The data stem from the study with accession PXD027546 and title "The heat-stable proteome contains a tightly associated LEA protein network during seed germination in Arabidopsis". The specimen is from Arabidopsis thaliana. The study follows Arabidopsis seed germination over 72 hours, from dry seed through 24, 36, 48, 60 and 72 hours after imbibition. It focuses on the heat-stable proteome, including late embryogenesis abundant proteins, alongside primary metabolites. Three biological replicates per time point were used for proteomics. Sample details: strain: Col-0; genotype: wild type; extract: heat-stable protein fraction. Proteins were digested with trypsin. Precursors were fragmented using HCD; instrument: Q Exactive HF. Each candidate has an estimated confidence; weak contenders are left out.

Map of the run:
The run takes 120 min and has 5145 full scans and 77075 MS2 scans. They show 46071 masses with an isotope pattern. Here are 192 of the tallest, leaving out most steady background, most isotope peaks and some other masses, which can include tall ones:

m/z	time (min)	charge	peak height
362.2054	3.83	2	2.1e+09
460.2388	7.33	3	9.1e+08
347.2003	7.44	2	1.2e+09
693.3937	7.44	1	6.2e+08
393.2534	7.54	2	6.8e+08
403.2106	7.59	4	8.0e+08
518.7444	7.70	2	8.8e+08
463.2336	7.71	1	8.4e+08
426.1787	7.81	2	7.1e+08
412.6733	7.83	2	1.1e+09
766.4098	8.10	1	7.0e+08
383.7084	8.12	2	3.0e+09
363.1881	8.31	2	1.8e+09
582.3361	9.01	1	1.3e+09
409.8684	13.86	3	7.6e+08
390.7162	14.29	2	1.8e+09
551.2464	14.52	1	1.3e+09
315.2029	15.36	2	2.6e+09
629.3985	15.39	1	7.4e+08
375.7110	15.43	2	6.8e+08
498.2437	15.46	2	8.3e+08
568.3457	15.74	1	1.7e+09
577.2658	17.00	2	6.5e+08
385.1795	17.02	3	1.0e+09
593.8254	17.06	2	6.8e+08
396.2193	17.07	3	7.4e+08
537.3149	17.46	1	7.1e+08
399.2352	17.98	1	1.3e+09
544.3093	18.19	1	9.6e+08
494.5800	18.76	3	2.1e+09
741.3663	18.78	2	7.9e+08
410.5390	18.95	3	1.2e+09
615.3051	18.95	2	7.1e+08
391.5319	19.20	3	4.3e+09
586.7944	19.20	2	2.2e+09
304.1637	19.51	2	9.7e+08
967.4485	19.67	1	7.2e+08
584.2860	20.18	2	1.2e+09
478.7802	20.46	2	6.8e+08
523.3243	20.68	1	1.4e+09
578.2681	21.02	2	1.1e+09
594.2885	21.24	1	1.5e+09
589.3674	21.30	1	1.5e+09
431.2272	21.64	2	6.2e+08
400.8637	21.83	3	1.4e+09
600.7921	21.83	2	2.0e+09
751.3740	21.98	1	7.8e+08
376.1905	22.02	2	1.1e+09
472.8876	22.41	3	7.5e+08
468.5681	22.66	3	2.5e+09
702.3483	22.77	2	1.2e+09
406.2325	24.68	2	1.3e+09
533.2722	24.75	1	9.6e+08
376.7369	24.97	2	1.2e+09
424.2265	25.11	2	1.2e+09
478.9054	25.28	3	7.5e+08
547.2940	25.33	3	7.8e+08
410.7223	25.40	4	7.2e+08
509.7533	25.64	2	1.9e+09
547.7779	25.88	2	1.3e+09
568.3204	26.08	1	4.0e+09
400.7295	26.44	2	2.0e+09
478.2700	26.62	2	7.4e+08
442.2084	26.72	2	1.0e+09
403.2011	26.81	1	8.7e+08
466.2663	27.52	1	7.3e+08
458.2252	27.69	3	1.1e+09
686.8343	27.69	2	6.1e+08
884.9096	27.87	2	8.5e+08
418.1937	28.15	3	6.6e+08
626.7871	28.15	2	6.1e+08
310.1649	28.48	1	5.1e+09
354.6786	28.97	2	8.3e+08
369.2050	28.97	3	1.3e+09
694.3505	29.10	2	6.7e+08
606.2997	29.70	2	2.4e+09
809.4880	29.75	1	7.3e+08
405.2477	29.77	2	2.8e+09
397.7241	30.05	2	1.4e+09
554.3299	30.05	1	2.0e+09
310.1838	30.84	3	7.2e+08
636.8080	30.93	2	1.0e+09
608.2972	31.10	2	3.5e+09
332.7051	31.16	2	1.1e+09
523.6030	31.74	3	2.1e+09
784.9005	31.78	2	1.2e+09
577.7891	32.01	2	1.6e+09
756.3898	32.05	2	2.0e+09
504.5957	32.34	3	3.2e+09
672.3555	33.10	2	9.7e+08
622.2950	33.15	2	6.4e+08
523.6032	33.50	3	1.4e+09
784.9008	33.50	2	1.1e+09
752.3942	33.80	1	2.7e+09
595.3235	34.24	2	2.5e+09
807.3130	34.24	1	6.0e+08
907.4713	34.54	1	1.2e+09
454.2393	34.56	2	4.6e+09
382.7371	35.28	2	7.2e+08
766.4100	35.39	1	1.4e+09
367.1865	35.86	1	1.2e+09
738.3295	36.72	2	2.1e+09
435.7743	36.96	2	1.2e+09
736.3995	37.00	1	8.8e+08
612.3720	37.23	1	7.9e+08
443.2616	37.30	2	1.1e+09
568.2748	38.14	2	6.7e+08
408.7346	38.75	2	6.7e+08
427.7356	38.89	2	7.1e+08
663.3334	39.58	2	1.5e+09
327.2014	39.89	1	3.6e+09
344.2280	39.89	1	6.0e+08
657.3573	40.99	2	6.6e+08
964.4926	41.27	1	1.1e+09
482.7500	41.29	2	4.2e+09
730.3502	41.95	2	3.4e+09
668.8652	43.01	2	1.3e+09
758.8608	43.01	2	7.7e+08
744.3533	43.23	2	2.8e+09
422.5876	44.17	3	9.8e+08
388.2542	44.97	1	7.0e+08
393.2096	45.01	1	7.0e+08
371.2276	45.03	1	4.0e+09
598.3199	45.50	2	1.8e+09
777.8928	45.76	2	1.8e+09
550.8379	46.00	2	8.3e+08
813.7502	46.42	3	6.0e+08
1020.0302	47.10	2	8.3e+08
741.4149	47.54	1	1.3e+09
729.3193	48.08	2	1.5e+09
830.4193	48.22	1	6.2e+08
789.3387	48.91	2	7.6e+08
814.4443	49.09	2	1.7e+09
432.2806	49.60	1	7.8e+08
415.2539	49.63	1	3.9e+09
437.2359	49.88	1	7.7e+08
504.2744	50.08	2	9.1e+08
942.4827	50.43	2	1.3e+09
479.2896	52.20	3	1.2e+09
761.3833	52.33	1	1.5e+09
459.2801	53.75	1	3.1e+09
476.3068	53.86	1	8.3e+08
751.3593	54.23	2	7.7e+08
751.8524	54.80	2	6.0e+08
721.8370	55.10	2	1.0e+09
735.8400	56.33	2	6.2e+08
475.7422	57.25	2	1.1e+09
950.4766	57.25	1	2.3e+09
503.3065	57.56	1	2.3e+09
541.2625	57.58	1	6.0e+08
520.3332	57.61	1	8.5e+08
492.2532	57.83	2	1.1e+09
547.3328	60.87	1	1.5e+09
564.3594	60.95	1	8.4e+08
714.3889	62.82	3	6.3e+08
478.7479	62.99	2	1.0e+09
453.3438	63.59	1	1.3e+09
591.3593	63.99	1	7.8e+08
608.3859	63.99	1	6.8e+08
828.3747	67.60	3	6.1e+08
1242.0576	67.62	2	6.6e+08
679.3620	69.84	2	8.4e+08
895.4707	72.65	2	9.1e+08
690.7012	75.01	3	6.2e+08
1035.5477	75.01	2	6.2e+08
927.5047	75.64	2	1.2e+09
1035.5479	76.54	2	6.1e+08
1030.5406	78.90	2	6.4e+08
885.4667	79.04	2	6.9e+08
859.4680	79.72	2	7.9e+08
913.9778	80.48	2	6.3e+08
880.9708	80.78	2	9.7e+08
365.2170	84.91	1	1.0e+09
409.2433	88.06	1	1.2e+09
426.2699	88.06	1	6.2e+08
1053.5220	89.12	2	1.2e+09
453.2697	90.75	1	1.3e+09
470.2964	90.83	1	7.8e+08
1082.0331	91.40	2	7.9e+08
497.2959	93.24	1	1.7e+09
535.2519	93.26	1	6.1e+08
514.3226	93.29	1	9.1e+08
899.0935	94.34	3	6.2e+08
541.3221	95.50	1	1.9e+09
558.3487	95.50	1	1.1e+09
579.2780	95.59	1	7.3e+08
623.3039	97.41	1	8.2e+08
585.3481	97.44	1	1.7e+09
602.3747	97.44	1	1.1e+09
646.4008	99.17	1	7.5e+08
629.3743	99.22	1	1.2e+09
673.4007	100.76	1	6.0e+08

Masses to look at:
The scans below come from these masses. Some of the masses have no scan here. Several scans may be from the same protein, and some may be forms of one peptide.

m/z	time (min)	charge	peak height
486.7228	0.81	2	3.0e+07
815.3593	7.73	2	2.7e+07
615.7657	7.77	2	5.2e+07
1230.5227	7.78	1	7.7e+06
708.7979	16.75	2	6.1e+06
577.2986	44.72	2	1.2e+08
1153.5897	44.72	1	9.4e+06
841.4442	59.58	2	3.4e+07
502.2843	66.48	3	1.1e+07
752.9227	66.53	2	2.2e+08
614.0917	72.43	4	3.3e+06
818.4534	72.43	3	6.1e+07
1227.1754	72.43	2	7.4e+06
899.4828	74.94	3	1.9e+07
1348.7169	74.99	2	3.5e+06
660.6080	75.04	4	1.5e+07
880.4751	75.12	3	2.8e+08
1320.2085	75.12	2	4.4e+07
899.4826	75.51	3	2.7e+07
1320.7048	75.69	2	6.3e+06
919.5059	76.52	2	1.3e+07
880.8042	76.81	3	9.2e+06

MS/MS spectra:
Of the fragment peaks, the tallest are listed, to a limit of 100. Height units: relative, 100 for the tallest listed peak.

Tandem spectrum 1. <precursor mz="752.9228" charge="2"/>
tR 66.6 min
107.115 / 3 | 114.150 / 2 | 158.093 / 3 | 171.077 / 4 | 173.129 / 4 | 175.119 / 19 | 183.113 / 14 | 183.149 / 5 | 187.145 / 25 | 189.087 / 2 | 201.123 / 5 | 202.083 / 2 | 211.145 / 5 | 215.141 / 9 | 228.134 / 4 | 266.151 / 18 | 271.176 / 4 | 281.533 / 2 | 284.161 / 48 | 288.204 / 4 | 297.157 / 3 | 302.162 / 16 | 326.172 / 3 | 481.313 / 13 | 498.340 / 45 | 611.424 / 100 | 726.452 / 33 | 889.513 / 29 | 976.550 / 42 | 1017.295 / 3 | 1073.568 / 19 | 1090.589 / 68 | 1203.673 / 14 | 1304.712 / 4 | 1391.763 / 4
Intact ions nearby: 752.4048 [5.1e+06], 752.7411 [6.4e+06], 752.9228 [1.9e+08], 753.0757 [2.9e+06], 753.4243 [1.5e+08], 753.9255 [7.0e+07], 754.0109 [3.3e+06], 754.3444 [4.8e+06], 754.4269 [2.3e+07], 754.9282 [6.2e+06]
Interpreted peaks:
mz,ion
175.119,y1 +R
288.204,y2 +L
498.340,y4 +PI
611.424,y5 +L
726.452,y6 +D
889.513,y7 +Y
976.550,y8 +S
1090.589,y9 +N
1203.673,y10 +L
1304.712,y11 +T
1391.763,y12 +S
201.123,b2 +IS
158.093,y1-NH3
271.176,y2-NH3
481.313,y4-NH3
1073.568,y9-NH3
183.113,b2-H2O
284.161,b3-H2O
173.129,a2
171.077,ST-H2O internal
183.149,LP-CO internal
187.145,TL-CO internal
189.087,ST internal
202.083,NS internal
211.145,LP internal
215.141,TL internal
228.134,LN internal
326.172,DLP internal
Peptide: ISTLNSYDLPILR (99%)

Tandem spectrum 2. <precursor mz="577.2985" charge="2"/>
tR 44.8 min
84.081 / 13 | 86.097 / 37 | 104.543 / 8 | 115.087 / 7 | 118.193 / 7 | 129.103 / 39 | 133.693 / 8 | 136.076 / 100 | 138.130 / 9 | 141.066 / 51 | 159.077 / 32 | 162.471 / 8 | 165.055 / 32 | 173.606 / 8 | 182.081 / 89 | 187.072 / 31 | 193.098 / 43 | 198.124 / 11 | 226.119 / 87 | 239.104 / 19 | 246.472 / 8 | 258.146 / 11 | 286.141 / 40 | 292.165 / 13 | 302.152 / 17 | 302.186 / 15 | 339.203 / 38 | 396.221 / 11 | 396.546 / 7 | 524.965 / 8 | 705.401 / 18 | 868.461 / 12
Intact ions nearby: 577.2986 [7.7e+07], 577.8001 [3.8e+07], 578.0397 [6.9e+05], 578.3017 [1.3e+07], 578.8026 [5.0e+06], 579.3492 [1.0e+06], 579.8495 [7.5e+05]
Interpreted peaks:
mz,ion
182.081,y1 +Y
239.104,y2 +G
705.401,y6
868.461,y7 +Y
187.072,b2 +AD
286.141,b3 +V
159.077,a2
258.146,a3
198.124,PQ-CO internal
226.119,PQ internal
292.165,YK internal
339.203,PQL internal
84.081,imm K-NH3
86.097,imm L/I
136.076,imm Y
Peptide: ADVYKPQLGY (99%)

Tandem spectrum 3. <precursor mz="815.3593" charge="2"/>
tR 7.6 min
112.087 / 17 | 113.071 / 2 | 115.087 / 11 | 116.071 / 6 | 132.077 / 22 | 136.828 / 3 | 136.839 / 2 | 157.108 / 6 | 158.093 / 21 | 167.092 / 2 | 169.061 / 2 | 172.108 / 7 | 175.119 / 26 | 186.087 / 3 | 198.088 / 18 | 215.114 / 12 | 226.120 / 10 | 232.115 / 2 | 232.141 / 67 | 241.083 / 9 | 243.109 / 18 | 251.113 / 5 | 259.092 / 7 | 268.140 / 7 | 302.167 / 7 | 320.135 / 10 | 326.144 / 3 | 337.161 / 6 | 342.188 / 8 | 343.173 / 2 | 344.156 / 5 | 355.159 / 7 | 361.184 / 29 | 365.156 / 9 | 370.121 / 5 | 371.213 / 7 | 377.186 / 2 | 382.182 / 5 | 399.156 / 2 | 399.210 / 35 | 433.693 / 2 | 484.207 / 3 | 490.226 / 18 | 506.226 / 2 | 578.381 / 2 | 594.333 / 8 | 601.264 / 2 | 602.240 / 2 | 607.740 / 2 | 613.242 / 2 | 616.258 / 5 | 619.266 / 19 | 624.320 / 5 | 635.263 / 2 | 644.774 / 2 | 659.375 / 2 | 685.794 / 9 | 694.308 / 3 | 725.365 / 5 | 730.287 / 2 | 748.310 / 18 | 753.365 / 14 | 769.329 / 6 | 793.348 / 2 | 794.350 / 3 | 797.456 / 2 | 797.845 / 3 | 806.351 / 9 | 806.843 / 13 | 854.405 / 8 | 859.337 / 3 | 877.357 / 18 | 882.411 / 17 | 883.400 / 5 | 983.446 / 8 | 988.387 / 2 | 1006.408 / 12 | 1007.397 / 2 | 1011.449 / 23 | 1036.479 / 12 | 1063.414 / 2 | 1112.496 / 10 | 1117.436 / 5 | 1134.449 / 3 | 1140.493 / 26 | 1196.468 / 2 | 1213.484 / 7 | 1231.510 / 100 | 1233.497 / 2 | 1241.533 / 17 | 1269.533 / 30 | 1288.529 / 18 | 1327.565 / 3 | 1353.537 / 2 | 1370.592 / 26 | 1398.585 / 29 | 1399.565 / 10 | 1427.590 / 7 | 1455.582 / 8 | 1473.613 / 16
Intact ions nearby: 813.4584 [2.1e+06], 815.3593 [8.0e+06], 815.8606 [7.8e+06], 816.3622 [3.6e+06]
Interpreted peaks:
mz,ion
175.119,y1 +R
232.141,y2 +G
361.184,y3 +E
490.226,y4 +E
619.266,y5 +E
748.310,y6 +E
877.357,y7 +E
1134.449,y9 +QE
1231.510,y10 +P
616.258,y10²⁺
694.308,y11²⁺ +R
243.109,b2 +[+57.0215]-GQ
399.210,b3 +R
624.320,b5 +PQ
753.365,b6 +E
377.186,b6²⁺
882.411,b7 +E
1011.449,b8 +E
506.226,b8²⁺
1140.493,b9 +E
1269.533,b10 +E
1398.585,b11 +E
157.108,y1-H2O
158.093,y1-NH3
343.173,y3-H2O
344.156,y3-NH3
601.264,y5-H2O
602.240,y5-NH3
859.337,y7-H2O
988.387,y8-H2O
1117.436,y9-NH3
607.740,y10-NH3²⁺
1370.592,y11-NH3
685.794,y11-NH3²⁺
382.182,b3-NH3
215.114,a2
371.213,a3
725.365,a6
1112.496,a9
1241.533,a10
806.351,precursor-H2O²⁺
806.843,precursor-NH3²⁺
226.120,PQ internal
241.083,EE-H2O internal
259.092,EE internal
355.159,PQE internal
484.207,PQEE internal
112.087,imm R-NH3
Peptide: [+57.0215]-GQRPQEEEEEEGR (70%)

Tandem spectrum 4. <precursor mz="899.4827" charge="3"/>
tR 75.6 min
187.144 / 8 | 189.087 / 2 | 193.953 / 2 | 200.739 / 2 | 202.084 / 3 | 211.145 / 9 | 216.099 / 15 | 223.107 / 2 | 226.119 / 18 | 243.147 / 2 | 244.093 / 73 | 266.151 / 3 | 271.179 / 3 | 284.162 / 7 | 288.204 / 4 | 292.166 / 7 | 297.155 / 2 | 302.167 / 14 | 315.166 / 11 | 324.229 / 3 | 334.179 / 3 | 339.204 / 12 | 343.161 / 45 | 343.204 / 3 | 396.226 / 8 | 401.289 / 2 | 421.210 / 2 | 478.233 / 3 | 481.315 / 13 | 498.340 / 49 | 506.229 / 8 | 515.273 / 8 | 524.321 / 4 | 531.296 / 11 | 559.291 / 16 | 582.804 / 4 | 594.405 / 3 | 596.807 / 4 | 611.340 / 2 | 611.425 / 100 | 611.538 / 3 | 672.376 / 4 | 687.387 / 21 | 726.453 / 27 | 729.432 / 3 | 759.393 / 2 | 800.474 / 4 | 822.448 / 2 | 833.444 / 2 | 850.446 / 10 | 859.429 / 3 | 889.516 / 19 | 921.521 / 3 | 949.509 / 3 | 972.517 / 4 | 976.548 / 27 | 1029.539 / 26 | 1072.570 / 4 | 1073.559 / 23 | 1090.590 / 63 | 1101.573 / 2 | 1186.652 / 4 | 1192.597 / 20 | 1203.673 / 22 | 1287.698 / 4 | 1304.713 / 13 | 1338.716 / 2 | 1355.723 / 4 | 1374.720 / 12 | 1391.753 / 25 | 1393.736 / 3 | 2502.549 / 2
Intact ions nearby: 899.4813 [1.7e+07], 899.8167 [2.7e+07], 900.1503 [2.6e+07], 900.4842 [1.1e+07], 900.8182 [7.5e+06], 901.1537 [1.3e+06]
Relative to scan 1, the neutral mass is about 1191.60 Da heavier. The peaks in common include that scan's y5, y6, y7, y8, y9, y10, y11 and y12.
Interpreted peaks:
mz,ion
288.204,y2 +LR
401.289,y3 +I
498.340,y4 +P
611.425,y5 +L
726.453,y6 +D
889.516,y7 +Y
976.548,y8 +S
1090.590,y9 +N
1203.673,y10 +L
1304.713,y11 +T
1391.753,y12 +S
244.093,b2 +[+57.0215]-AD
343.161,b3 +V
506.229,b4 +Y
859.429,b7 +KPQ
972.517,b8 +L
1029.539,b9 +G
515.273,b9²⁺
1192.597,b10 +Y
596.807,b10²⁺
271.179,y2-NH3
481.315,y4-NH3
1072.570,y9-H2O
1073.559,y9-NH3
1186.652,y10-NH3
421.210,b7-H2O²⁺
216.099,a2
315.166,a3
478.233,a4
189.087,ST internal
202.084,NS internal
211.145,LP internal
226.119,PQ internal
292.166,YK internal
324.229,LPI internal
334.179,LGY internal
339.204,PQL internal
396.226,PQLG internal
559.291,PQLGY internal
672.376,PQLGYI internal
Peptide: [+57.0215]-ADVYKPQLGYISTLNSYDLPILR (70%)

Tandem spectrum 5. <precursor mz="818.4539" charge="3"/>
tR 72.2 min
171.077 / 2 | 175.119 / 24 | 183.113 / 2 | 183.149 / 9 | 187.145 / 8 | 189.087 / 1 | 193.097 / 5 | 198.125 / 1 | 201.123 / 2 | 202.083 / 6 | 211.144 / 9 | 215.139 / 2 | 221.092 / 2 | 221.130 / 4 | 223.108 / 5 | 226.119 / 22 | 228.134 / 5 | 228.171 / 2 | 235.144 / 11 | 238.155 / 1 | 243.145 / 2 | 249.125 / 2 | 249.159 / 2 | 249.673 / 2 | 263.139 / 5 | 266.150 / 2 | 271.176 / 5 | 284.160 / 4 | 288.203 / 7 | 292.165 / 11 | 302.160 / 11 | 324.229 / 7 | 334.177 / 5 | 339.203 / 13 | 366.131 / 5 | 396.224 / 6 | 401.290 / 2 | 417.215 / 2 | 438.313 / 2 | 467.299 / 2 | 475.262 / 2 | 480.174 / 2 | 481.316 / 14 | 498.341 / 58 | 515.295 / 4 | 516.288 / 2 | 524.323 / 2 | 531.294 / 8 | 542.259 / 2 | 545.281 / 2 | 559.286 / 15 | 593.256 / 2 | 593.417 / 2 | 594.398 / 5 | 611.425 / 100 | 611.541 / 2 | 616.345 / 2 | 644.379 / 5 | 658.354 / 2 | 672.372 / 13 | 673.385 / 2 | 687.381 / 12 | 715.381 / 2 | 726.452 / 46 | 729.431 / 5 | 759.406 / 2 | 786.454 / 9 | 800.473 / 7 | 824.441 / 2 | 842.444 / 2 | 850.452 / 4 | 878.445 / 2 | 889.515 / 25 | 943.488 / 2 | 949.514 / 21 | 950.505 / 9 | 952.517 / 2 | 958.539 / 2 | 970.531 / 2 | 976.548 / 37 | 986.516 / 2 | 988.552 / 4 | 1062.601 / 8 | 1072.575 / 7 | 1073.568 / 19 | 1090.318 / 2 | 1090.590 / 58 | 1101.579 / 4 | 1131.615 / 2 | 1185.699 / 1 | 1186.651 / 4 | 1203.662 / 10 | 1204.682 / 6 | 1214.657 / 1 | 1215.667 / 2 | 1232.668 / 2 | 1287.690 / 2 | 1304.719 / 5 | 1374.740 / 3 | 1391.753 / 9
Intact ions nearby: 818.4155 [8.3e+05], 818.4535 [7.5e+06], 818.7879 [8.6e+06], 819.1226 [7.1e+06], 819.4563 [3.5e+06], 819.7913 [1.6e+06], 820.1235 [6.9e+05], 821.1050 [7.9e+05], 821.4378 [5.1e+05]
Against scan 1, this peptide measures about 948.51 Da heavier. Recurring here: that scan's y4, y5, y6, y7, y8, y9, y11 and y12.
Interpreted peaks:
mz,ion
175.119,y1 +R
288.203,y2 +L
401.290,y3 +I
498.341,y4 +P
249.673,y4²⁺
611.425,y5 +L
726.452,y6 +D
889.515,y7 +Y
976.548,y8 +S
1090.590,y9 +N
1304.719,y11 +TL
1391.753,y12 +S
263.139,b2 +VY
616.345,b5 +KPQ
729.431,b6 +L
786.454,b7 +G
949.514,b8 +Y
475.262,b8²⁺
1062.601,b9 +I
271.176,y2-NH3
481.316,y4-NH3
594.398,y5-NH3
958.539,y8-H2O
1072.575,y9-H2O
1073.568,y9-NH3
1186.651,y10-NH3
1287.690,y11-NH3
1374.740,y12-NH3
687.381,y12-H2O²⁺
1131.615,b10-H2O
1232.668,b11-H2O
673.385,b12-H2O²⁺
235.144,a2
171.077,ST-H2O internal
183.113,IS-H2O internal
183.149,LP-CO internal
187.145,TL-CO internal
189.087,ST internal
193.097,GY-CO internal
198.125,PQ-CO internal
201.123,IS internal
202.083,NS internal
211.144,LP internal
215.139,TL internal
221.092,GY internal
226.119,PQ internal
228.134,LN internal
292.165,YK internal
324.229,LPI internal
334.177,LGY internal
339.203,PQL internal
366.131,SYD internal
396.224,PQLG internal
467.299,KPQL internal
480.174,NSYD internal
559.286,PQLGY internal
672.372,PQLGYI internal
Peptide: VYKPQLGYISTLNSYDLPILR (99%)

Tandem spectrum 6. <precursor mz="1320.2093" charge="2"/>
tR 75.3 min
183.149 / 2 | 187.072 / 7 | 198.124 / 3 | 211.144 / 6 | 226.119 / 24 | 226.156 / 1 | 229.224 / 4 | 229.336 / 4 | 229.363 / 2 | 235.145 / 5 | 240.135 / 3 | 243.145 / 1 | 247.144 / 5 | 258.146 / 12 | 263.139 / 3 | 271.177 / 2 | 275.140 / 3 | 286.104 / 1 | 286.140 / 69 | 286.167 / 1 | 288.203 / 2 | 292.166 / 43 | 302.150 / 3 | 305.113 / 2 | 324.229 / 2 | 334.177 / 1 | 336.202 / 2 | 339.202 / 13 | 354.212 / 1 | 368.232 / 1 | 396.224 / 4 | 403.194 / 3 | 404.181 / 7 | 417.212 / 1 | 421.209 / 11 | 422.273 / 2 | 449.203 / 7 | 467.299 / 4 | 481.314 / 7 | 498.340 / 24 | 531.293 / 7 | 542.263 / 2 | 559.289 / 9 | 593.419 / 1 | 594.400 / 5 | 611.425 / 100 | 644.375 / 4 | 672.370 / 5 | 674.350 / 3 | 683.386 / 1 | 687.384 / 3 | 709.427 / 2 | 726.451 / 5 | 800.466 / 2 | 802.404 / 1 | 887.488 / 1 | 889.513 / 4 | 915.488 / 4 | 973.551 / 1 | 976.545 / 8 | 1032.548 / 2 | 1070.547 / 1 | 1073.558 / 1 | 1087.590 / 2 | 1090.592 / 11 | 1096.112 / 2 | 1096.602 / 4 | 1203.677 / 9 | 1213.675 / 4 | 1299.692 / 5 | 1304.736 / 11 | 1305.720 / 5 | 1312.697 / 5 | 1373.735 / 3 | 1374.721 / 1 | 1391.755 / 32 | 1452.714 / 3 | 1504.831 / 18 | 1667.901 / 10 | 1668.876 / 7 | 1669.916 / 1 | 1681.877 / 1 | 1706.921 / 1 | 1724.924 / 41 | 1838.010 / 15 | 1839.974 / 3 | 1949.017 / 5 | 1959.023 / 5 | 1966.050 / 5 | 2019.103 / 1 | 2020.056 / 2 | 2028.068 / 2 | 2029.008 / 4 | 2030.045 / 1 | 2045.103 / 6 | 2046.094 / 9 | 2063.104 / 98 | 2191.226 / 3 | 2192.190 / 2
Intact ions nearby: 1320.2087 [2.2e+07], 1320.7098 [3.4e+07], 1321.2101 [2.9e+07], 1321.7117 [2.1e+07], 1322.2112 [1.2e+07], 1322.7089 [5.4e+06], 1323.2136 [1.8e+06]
Against scan 5, this peptide measures about 186.06 Da heavier. The peaks in common include scan 5's y4, y5, y6, y7, y8, y9, y11 and y12. Shifted by that mass: that scan's b2 to 449.203 (b4 here), b5 to 802.404 (b7 here), b6 to 915.488 (b8 here).
Interpreted peaks:
mz,ion
288.203,y2 +LR
498.340,y4 +PI
611.425,y5 +L
726.451,y6 +D
889.513,y7 +Y
976.545,y8 +S
1090.592,y9 +N
1203.677,y10 +L
1304.736,y11 +T
1391.755,y12 +S
1504.831,y13 +I
1667.901,y14 +Y
1724.924,y15 +G
1838.010,y16 +L
1966.050,y17 +Q
2063.104,y18 +P
2191.226,y19 +K
1096.112,y19²⁺
187.072,b2 +AD
286.140,b3 +V
449.203,b4 +Y
674.350,b6 +KP
802.404,b7 +Q
915.488,b8 +L
2029.008,b18
271.177,y2-NH3
481.314,y4-NH3
594.400,y5-NH3
709.427,y6-NH3
1073.558,y9-NH3
1373.735,y12-H2O
1374.721,y12-NH3
687.384,y12-H2O²⁺
1706.921,y15-H2O
1949.017,y17-NH3
2045.103,y18-H2O
2046.094,y18-NH3
1087.590,y19-NH3²⁺
559.289,b5-H2O
258.146,a3
421.209,a4
183.149,LP-CO internal
198.124,PQ-CO internal
211.144,LP internal
226.119,PQ internal
226.156,KP internal
235.145,VY-CO internal
263.139,VY internal
292.166,YK internal
324.229,LPI internal
334.177,LGY internal
339.202,PQL internal
354.212,KPQ internal
396.224,PQLG internal
467.299,KPQL internal
672.370,PQLGYI internal
Peptide: ADVYKPQLGYISTLNSYDLPILR (99%)

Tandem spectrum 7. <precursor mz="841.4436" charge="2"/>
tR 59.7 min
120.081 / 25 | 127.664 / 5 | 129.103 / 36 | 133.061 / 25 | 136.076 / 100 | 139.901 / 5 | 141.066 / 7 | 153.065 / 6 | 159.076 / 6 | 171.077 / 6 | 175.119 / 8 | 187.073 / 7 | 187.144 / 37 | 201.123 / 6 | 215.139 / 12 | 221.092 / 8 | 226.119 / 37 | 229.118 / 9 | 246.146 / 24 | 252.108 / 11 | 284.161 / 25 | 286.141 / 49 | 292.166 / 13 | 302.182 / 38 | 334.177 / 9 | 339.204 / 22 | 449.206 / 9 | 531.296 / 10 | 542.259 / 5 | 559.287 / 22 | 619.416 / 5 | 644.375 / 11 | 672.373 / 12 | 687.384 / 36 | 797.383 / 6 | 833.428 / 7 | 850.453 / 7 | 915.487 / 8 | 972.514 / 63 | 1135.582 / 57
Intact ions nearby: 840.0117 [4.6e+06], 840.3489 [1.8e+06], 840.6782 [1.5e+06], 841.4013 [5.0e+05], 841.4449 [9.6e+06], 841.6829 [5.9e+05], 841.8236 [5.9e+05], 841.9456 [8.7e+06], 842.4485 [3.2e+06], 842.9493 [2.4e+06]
Relative to scan 6, the neutral mass is about 957.53 Da lighter. The peaks in common include that scan's b2, b3, b4 and b8. Moved by the same mass: that scan's y9 to 133.061 (y1 here), y10 to 246.146 (y2 here).
Interpreted peaks:
mz,ion
133.061,y1 +N
246.146,y2 +L
187.073,b2 +AD
286.141,b3 +V
449.206,b4 +Y
915.487,b8
972.514,b9 +G
1135.582,b10 +Y
229.118,y2-NH3
559.287,b5-H2O
159.076,a2
187.144,TL-CO internal
201.123,IS internal
215.139,TL internal
221.092,GY internal
226.119,PQ internal
292.166,YK internal
334.177,LGY internal
339.204,PQL internal
672.373,PQLGYI internal
136.076,imm Y
Peptide: ADVYKPQLGYISTLN (99%)

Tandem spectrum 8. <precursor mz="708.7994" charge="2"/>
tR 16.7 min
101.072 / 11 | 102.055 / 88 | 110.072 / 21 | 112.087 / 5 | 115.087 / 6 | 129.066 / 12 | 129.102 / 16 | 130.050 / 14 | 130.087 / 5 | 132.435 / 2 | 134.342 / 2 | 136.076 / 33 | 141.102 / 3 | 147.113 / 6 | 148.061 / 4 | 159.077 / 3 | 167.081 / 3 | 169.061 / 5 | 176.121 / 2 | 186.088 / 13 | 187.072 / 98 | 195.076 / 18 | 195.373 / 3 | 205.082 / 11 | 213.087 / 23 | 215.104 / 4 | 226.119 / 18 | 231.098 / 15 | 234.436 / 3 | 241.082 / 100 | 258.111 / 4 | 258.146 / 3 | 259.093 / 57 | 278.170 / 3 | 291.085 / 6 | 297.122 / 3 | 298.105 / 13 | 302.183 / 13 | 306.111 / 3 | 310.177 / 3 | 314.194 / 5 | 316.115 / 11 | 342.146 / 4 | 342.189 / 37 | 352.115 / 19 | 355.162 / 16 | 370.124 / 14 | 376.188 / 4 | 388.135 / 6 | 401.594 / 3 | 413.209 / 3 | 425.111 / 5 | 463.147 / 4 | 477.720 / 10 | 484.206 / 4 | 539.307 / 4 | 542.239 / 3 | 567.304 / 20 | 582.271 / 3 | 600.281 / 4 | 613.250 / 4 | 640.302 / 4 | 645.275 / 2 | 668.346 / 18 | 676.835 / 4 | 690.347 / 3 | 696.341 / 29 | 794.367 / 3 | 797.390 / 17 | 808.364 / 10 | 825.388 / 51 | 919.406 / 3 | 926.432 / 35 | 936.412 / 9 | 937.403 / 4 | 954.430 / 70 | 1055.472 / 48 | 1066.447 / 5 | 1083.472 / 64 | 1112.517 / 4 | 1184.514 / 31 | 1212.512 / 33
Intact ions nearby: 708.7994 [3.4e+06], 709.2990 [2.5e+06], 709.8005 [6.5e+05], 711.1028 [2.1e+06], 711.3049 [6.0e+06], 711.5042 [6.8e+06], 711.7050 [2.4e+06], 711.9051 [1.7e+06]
Interpreted peaks:
mz,ion
205.082,y2 +EG
186.088,b2 +GQ
342.189,b3 +R
567.304,b5 +PQ
696.341,b6 +E
825.388,b7 +E
954.430,b8 +E
477.720,b8²⁺
1083.472,b9 +E
542.239,b9²⁺
1212.512,b10 +E
187.072,y2-H2O
316.115,y3-H2O
169.061,b2-NH3
808.364,b7-NH3
936.412,b8-H2O
937.403,b8-NH3
1066.447,b9-NH3
314.194,a3
539.307,a5
668.346,a6
797.390,a7
926.432,a8
1055.472,a9
1184.514,a10
355.162,PQE internal
370.124,EEE-H2O internal
388.135,EEE internal
484.206,PQEE internal
613.250,PQEEE internal
101.072,imm Q
102.055,imm E
112.087,imm R-NH3
Peptide: GQRPQEEEEEEG (99%)

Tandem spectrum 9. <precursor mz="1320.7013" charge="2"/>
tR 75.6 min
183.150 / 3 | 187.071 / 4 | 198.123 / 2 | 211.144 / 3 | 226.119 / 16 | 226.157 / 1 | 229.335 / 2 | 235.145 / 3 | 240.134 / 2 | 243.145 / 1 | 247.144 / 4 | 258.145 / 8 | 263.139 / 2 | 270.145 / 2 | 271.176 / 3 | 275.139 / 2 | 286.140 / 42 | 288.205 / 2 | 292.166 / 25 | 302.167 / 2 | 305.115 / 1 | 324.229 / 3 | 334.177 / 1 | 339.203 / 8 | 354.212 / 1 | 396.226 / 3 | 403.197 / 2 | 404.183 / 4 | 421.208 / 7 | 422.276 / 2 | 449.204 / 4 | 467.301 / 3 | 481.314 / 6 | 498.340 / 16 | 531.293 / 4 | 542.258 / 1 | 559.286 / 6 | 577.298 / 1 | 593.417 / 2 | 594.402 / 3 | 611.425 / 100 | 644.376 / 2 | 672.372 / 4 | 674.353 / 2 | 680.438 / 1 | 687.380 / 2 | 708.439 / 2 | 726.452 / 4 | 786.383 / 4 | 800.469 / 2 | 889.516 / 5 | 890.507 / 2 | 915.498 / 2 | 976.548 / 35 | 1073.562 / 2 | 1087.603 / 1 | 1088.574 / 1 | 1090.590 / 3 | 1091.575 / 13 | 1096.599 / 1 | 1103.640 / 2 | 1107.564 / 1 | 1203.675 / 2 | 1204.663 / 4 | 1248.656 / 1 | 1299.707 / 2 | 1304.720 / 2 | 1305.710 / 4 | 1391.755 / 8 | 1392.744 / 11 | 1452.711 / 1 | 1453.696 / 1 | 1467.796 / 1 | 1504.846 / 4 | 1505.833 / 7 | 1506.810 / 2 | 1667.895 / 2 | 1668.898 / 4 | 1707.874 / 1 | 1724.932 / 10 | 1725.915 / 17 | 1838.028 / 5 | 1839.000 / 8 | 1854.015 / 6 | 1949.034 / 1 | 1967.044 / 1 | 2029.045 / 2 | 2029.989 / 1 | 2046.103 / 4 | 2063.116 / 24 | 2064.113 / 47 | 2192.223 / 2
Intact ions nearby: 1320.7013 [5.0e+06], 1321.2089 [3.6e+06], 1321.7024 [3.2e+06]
Relative to scan 6, the neutral mass is about 0.98 Da heavier. Recurring here: scan 6's b6, b8, y2, y4, y5, y6, y7 and y8. Shifted by that mass: scan 6's b18 to 2029.989, y9 to 1091.575, y10 to 1204.663, y11 to 1305.710, y12 to 1392.744.
Interpreted peaks:
mz,ion
288.205,y2 +LR
498.340,y4 +PI
611.425,y5 +L
726.452,y6 +D
889.516,y7 +Y
976.548,y8 +S
1091.575,y9 +N[+0.9840]
1204.663,y10 +L
1305.710,y11 +T
1392.744,y12 +S
1505.833,y13 +I
1668.898,y14 +Y
1725.915,y15 +G
1839.000,y16 +L
1967.044,y17 +Q
2064.113,y18 +P
2192.223,y19 +K
1096.599,y19²⁺
187.071,b2 +AD
286.140,b3 +V
449.204,b4 +Y
577.298,b5 +K
674.353,b6 +P
915.498,b8 +QL
1248.656,b11 +GYI
2029.989,b18
271.176,y2-NH3
481.314,y4-NH3
594.402,y5-NH3
708.439,y6-H2O
1073.562,y9-H2O
1949.034,y17-H2O
2046.103,y18-H2O
1087.603,y19-H2O²⁺
559.286,b5-H2O
258.145,a3
421.208,a4
183.150,LP-CO internal
198.123,PQ-CO internal
211.144,LP internal
226.119,PQ internal
226.157,KP internal
235.145,VY-CO internal
263.139,VY internal
292.166,YK internal
324.229,LPI internal
334.177,LGY internal
339.203,PQL internal
354.212,KPQ internal
396.226,PQLG internal
467.301,KPQL internal
672.372,PQLGYI internal
Peptide: ADVYKPQLGYISTLN[+0.9840]SYDLPILR (95%)

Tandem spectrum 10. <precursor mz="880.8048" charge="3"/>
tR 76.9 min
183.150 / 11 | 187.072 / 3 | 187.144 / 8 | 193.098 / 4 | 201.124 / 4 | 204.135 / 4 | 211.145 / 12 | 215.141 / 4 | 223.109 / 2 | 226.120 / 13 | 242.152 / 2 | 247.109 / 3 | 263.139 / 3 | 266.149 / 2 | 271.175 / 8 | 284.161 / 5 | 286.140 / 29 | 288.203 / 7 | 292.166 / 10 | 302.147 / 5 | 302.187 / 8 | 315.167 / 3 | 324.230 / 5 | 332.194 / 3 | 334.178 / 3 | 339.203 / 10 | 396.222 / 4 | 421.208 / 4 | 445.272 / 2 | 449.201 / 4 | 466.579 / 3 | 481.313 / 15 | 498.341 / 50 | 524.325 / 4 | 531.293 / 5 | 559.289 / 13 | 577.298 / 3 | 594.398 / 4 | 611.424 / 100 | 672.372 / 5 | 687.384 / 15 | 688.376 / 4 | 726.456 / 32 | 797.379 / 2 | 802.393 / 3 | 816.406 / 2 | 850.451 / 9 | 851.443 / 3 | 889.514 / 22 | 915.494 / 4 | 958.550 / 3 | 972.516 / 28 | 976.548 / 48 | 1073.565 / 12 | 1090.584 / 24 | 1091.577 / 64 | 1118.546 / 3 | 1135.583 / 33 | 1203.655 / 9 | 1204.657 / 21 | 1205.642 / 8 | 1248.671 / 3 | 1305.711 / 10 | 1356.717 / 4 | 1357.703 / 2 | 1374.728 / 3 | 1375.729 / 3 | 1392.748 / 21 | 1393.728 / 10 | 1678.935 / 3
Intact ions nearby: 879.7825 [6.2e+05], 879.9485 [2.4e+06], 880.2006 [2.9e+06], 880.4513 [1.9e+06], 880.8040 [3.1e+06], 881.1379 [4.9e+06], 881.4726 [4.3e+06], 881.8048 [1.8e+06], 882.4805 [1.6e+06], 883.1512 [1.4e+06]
The same neutral mass as scan 9, in a different charge state. Recurring here: that scan's y5, y6, y7, y8, y9, y10, y11 and y12.
Interpreted peaks:
mz,ion
288.203,y2 +LR
498.341,y4 +PI
611.424,y5 +L
726.456,y6 +D
889.514,y7 +Y
976.548,y8 +S
1091.577,y9 +N[+0.9840]
1204.657,y10 +L
1305.711,y11 +T
1392.748,y12 +S
187.072,b2 +AD
286.140,b3 +V
449.201,b4 +Y
577.298,b5 +K
915.494,b8 +PQL
972.516,b9 +G
1135.583,b10 +Y
1248.671,b11 +I
271.175,y2-NH3
481.313,y4-NH3
594.398,y5-NH3
958.550,y8-H2O
1073.565,y9-H2O
1374.728,y12-H2O
1375.729,y12-NH3
559.289,b5-H2O
1118.546,b10-NH3
421.208,a4
183.150,LP-CO internal
187.144,TL-CO internal
201.124,IS internal
211.145,LP internal
215.141,TL internal
226.120,PQ internal
242.152,QL internal
263.139,VY internal
292.166,YK internal
324.230,LPI internal
334.178,LGY internal
339.203,PQL internal
396.222,PQLG internal
672.372,PQLGYI internal
Peptide: ADVYKPQLGYISTLN[+0.9840]SYDLPILR (99%)

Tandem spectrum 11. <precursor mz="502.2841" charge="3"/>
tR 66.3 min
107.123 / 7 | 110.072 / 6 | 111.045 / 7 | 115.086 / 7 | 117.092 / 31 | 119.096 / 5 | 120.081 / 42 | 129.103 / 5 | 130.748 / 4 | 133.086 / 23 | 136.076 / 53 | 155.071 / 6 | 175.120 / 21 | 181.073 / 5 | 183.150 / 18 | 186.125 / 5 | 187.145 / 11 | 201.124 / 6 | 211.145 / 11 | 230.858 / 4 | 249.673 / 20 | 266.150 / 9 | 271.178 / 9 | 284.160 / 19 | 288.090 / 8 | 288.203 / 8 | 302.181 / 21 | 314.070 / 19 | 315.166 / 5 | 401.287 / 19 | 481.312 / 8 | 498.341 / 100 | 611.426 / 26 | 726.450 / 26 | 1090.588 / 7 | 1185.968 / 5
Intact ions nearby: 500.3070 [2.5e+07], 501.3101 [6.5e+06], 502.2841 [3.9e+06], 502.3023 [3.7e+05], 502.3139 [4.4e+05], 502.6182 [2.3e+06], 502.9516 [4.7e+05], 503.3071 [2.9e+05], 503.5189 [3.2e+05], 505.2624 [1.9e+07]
The same neutral mass as scan 1, at another charge and at about the same time. The peaks in common include scan 1's b2, y1, y2, y4, y5, y6 and y9.
Interpreted peaks:
mz,ion
175.120,y1 +R
288.203,y2 +L
401.287,y3 +I
498.341,y4 +P
249.673,y4²⁺
611.426,y5 +L
726.450,y6 +D
1090.588,y9 +NSY
201.124,b2 +IS
271.178,y2-NH3
481.312,y4-NH3
284.160,b3-H2O
183.150,LP-CO internal
211.145,LP internal
315.166,LNS internal
136.076,imm Y
Peptide: ISTLNSYDLPILR (99%)

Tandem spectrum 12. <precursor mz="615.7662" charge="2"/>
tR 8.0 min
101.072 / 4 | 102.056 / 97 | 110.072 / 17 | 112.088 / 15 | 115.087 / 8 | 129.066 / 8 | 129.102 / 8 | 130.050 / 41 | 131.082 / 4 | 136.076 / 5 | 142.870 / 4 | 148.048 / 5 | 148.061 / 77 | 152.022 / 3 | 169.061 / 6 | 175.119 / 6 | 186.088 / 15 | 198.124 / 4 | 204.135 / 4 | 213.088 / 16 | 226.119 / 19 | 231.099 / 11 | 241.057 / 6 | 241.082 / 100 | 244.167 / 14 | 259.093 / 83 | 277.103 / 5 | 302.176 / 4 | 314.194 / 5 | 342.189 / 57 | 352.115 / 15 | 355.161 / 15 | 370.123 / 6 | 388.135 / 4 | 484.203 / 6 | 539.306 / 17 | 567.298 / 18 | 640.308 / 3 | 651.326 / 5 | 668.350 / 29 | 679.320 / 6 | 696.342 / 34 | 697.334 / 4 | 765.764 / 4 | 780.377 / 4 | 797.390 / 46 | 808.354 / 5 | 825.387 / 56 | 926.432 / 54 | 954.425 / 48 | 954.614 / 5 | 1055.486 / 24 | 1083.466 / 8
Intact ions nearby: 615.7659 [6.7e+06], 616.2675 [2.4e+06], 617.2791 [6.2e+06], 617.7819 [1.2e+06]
Compared with scan 8, the neutral mass is about 186.07 Da lighter. Recurring here: scan 8's b2, b3, b5, b6, b7, b8 and b9.
Interpreted peaks:
mz,ion
148.061,y1 +E
277.103,y2 +E
186.088,b2 +GQ
342.189,b3 +R
567.298,b5 +PQ
696.342,b6 +E
825.387,b7 +E
954.425,b8 +E
1083.466,b9 +E
130.050,y1-H2O
259.093,y2-H2O
388.135,y3-H2O
169.061,b2-NH3
679.320,b6-NH3
808.354,b7-NH3
314.194,a3
539.306,a5
668.350,a6
797.390,a7
926.432,a8
198.124,PQ-CO internal
226.119,PQ internal
355.161,PQE internal
484.203,PQEE internal
101.072,imm Q
102.056,imm E
112.088,imm R-NH3
Peptide: GQRPQEEEEE (99%)

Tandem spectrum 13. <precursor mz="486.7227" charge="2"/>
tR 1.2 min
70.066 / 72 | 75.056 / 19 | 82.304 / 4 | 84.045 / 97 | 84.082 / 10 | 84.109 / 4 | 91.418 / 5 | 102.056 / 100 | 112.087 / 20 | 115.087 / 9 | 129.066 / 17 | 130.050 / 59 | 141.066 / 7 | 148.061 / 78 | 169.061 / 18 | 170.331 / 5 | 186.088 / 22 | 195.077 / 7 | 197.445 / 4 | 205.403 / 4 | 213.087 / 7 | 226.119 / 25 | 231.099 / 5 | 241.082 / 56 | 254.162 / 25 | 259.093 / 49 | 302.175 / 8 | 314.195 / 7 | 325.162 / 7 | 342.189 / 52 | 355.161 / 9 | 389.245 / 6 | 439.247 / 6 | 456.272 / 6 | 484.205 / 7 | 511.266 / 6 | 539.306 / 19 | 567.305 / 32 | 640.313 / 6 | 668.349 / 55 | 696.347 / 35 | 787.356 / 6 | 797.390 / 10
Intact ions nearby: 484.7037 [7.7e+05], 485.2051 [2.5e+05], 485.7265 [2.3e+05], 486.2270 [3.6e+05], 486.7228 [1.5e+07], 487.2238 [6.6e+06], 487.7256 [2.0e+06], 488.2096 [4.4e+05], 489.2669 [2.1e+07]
Against scan 12, this peptide measures about 258.09 Da lighter. The peaks in common include scan 12's b2, b3, b5, b6 and y1.
Interpreted peaks:
mz,ion
148.061,y1 +E
787.356,y6
186.088,b2 +GQ
342.189,b3 +R
439.247,b4 +P
567.305,b5 +Q
696.347,b6 +E
130.050,y1-H2O
259.093,y2-H2O
169.061,b2-NH3
325.162,b3-NH3
314.195,a3
539.306,a5
668.349,a6
226.119,PQ internal
254.162,RP internal
355.161,PQE internal
484.205,PQEE internal
511.266,RPQE internal
70.066,imm P
84.045,imm E-H2O
102.056,imm E
112.087,imm R-NH3
Peptide: GQRPQEEE (99%)

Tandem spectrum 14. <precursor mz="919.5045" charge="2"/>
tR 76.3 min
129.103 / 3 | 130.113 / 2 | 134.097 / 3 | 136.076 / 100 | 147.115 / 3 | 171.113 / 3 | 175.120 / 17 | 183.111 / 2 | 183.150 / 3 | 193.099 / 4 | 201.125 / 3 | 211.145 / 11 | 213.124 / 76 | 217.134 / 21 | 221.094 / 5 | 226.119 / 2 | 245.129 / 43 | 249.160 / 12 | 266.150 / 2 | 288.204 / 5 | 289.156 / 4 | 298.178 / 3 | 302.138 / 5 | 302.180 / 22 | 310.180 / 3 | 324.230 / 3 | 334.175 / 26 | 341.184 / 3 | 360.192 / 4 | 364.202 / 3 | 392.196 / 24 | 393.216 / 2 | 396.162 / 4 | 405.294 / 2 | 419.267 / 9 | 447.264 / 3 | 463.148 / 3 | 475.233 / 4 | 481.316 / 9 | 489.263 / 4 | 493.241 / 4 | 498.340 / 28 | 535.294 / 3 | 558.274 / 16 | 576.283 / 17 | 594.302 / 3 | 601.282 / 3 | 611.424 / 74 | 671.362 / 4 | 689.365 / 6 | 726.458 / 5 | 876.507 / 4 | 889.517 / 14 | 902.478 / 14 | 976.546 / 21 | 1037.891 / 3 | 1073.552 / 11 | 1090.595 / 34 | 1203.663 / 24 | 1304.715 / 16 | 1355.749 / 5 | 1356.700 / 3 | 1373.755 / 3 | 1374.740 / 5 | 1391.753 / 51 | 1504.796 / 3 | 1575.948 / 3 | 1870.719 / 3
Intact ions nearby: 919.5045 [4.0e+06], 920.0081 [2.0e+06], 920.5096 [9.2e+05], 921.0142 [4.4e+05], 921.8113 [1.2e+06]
Compared with scan 1, the neutral mass is about 333.16 Da heavier. Shared peaks include scan 1's y5, y6, y7, y8, y9, y10, y11 and y12.
Interpreted peaks:
mz,ion
175.120,y1 +R
288.204,y2 +L
498.340,y4 +PI
611.424,y5 +L
726.458,y6 +D
889.517,y7 +Y
976.546,y8 +S
1090.595,y9 +N
1203.663,y10 +L
1304.715,y11 +T
1391.753,y12 +S
171.113,b2 +LG
334.175,b3 +Y
447.264,b4 +I
481.316,y4-NH3
1073.552,y9-NH3
1373.755,y12-H2O
1374.740,y12-NH3
419.267,a4
183.111,IS-H2O internal
183.150,LP-CO internal
193.099,GY-CO internal
201.125,IS internal
211.145,LP internal
221.094,GY internal
324.230,LPI internal
136.076,imm Y
Peptide: LGYISTLNSYDLPILR (99%)

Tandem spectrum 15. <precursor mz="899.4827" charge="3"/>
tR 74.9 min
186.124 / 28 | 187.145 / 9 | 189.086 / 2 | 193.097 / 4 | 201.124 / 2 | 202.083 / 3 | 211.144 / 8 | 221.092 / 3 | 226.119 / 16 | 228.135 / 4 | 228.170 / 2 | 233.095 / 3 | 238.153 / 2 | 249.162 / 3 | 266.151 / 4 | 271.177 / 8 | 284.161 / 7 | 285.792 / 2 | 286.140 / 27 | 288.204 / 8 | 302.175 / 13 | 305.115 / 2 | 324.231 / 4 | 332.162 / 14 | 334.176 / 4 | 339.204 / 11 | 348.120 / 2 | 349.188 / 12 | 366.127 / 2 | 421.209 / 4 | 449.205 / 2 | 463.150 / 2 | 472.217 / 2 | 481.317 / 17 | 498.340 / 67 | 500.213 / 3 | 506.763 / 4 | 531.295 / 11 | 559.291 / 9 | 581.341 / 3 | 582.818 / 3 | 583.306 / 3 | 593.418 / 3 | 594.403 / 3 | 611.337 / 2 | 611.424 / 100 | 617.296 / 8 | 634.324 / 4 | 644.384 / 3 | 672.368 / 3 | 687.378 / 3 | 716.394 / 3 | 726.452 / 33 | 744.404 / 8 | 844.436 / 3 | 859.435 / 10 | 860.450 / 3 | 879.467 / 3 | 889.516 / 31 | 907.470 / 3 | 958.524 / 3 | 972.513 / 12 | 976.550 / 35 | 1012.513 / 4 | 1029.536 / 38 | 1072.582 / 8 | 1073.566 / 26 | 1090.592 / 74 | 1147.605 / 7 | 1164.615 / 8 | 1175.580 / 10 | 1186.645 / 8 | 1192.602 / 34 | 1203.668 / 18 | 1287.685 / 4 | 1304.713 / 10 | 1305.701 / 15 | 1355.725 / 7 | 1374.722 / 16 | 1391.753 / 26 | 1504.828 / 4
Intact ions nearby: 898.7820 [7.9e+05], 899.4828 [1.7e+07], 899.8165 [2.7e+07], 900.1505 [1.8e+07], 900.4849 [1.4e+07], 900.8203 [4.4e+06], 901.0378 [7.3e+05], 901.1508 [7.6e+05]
Compared with scan 6, this peptide measures about 57.02 Da heavier. The peaks in common include that scan's y6, y7, y8, y9, y10, y11, y12 and y13. Shifted by that mass: that scan's b7 to 859.435, b8 to 972.513.
Interpreted peaks:
mz,ion
288.204,y2 +LR
498.340,y4 +PI
611.424,y5 +L
726.452,y6 +D
889.516,y7 +Y
976.550,y8 +S
1090.592,y9 +N
1203.668,y10 +L
1304.713,y11 +T
1391.753,y12 +S
1504.828,y13 +I
286.140,b3 +ADV
449.205,b4 +Y
634.324,b5 +K[+57.0215]
859.435,b7 +PQ
972.513,b8 +L
1029.536,b9 +G
1192.602,b10 +Y
1305.701,b11 +I
271.177,y2-NH3
481.317,y4-NH3
594.403,y5-NH3
1072.582,y9-H2O
1073.566,y9-NH3
1186.645,y10-NH3
687.378,y12-H2O²⁺
744.404,y13-NH3²⁺
617.296,b5-NH3
421.209,b7-H2O²⁺
1012.513,b9-NH3
506.763,b9-NH3²⁺
1175.580,b10-NH3
1287.685,b11-H2O
1374.722,b12-H2O
189.086,ST internal
193.097,GY-CO internal
201.124,IS internal
202.083,NS internal
211.144,LP internal
221.092,GY internal
226.119,PQ internal
228.135,LN internal
324.231,LPI internal
334.176,LGY internal
339.204,PQL internal
348.120,SYD-H2O internal
349.188,YK[+57.0215] internal
366.127,SYD internal
559.291,PQLGY internal
672.368,PQLGYI internal
Peptide: ADVYK[+57.0215]PQLGYISTLNSYDLPILR (85%)

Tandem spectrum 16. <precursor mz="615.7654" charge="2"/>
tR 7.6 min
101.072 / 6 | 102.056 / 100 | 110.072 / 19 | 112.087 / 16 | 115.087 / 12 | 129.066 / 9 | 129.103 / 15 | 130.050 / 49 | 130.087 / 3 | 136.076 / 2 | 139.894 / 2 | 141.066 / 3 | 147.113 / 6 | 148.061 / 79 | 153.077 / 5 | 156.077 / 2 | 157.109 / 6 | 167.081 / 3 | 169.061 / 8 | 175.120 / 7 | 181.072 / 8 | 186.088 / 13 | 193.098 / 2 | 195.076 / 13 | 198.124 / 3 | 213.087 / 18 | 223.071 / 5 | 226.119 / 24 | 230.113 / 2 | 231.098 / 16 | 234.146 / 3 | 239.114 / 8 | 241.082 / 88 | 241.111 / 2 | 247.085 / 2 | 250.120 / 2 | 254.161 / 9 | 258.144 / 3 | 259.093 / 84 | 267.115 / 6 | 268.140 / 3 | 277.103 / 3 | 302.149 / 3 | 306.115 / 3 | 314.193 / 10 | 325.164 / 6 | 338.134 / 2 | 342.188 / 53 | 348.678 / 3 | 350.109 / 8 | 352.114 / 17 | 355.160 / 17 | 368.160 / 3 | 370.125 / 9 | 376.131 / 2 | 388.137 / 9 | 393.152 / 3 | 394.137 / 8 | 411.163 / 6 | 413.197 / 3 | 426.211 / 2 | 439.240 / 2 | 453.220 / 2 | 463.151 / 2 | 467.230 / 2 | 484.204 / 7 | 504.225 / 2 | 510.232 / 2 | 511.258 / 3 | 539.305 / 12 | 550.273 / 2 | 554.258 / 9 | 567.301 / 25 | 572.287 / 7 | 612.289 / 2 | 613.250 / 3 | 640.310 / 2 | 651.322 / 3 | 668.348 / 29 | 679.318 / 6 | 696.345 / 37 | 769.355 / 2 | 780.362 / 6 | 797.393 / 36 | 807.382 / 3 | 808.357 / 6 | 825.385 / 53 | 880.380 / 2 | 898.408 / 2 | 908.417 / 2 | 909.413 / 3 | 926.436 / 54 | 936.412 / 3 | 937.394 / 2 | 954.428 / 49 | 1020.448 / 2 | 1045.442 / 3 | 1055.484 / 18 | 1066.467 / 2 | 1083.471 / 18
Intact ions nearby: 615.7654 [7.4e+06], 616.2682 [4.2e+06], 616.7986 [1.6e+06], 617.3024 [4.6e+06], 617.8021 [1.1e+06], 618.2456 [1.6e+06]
Same precursor as scan 12 and at about the same time. Recurring here: scan 12's b3, b5, b6, b7, b8, b9, y1 and y2.
Interpreted peaks:
mz,ion
148.061,y1 +E
277.103,y2 +E
1045.442,y8
186.088,b2 +GQ
342.188,b3 +R
439.240,b4 +P
567.301,b5 +Q
696.345,b6 +E
348.678,b6²⁺
825.385,b7 +E
413.197,b7²⁺
954.428,b8 +E
1083.471,b9 +E
130.050,y1-H2O
259.093,y2-H2O
388.137,y3-H2O
169.061,b2-NH3
325.164,b3-NH3
550.273,b5-NH3
679.318,b6-NH3
807.382,b7-H2O
808.357,b7-NH3
936.412,b8-H2O
937.394,b8-NH3
314.193,a3
539.305,a5
668.348,a6
797.393,a7
926.436,a8
198.124,PQ-CO internal
226.119,PQ internal
254.161,RP internal
355.160,PQE internal
484.204,PQEE internal
613.250,PQEEE internal
101.072,imm Q
102.056,imm E
112.087,imm R-NH3
Peptide: GQRPQEEEEE (99%)

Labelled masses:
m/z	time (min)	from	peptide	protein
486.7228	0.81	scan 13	GQRPQEEE	CRA1
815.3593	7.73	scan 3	[+57.0215]-GQRPQEEEEEEGR (uncertain)	CRA1, if the peptide is right
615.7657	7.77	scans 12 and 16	GQRPQEEEEE	CRA1
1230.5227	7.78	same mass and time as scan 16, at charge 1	GQRPQEEEEE	CRA1
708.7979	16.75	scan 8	GQRPQEEEEEEG	CRA1
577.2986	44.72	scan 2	ADVYKPQLGY	CRA1
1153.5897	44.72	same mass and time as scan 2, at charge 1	ADVYKPQLGY	CRA1
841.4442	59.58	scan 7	ADVYKPQLGYISTLN	CRA1
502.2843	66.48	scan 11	ISTLNSYDLPILR	CRA1
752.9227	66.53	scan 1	ISTLNSYDLPILR	CRA1
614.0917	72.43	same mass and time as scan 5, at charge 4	VYKPQLGYISTLNSYDLPILR	CRA1
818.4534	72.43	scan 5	VYKPQLGYISTLNSYDLPILR	CRA1
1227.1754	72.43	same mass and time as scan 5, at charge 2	VYKPQLGYISTLNSYDLPILR	CRA1
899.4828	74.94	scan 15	ADVYK[+57.0215]PQLGYISTLNSYDLPILR	CRA1
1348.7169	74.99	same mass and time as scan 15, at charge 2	ADVYK[+57.0215]PQLGYISTLNSYDLPILR	CRA1
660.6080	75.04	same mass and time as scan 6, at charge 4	ADVYKPQLGYISTLNSYDLPILR	CRA1
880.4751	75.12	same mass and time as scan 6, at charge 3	ADVYKPQLGYISTLNSYDLPILR	CRA1
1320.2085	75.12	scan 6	ADVYKPQLGYISTLNSYDLPILR	CRA1
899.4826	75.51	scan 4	[+57.0215]-ADVYKPQLGYISTLNSYDLPILR (uncertain)	CRA1, if the peptide is right
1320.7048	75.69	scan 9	ADVYKPQLGYISTLN[+0.9840]SYDLPILR	CRA1
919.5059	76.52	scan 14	LGYISTLNSYDLPILR	CRA1
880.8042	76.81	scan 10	ADVYKPQLGYISTLN[+0.9840]SYDLPILR	CRA1

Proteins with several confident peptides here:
- Scans 1, 2, 5, 6, 7, 8, 9, 10, 11, 12, 13, 14, 15 and 16: 9 peptides of 12S seed storage protein CRA1 (CRA1, P15455). These scans cover residues 264-275 and 303-325 of its 472 residues. Scans 3 and 4 may belong here too.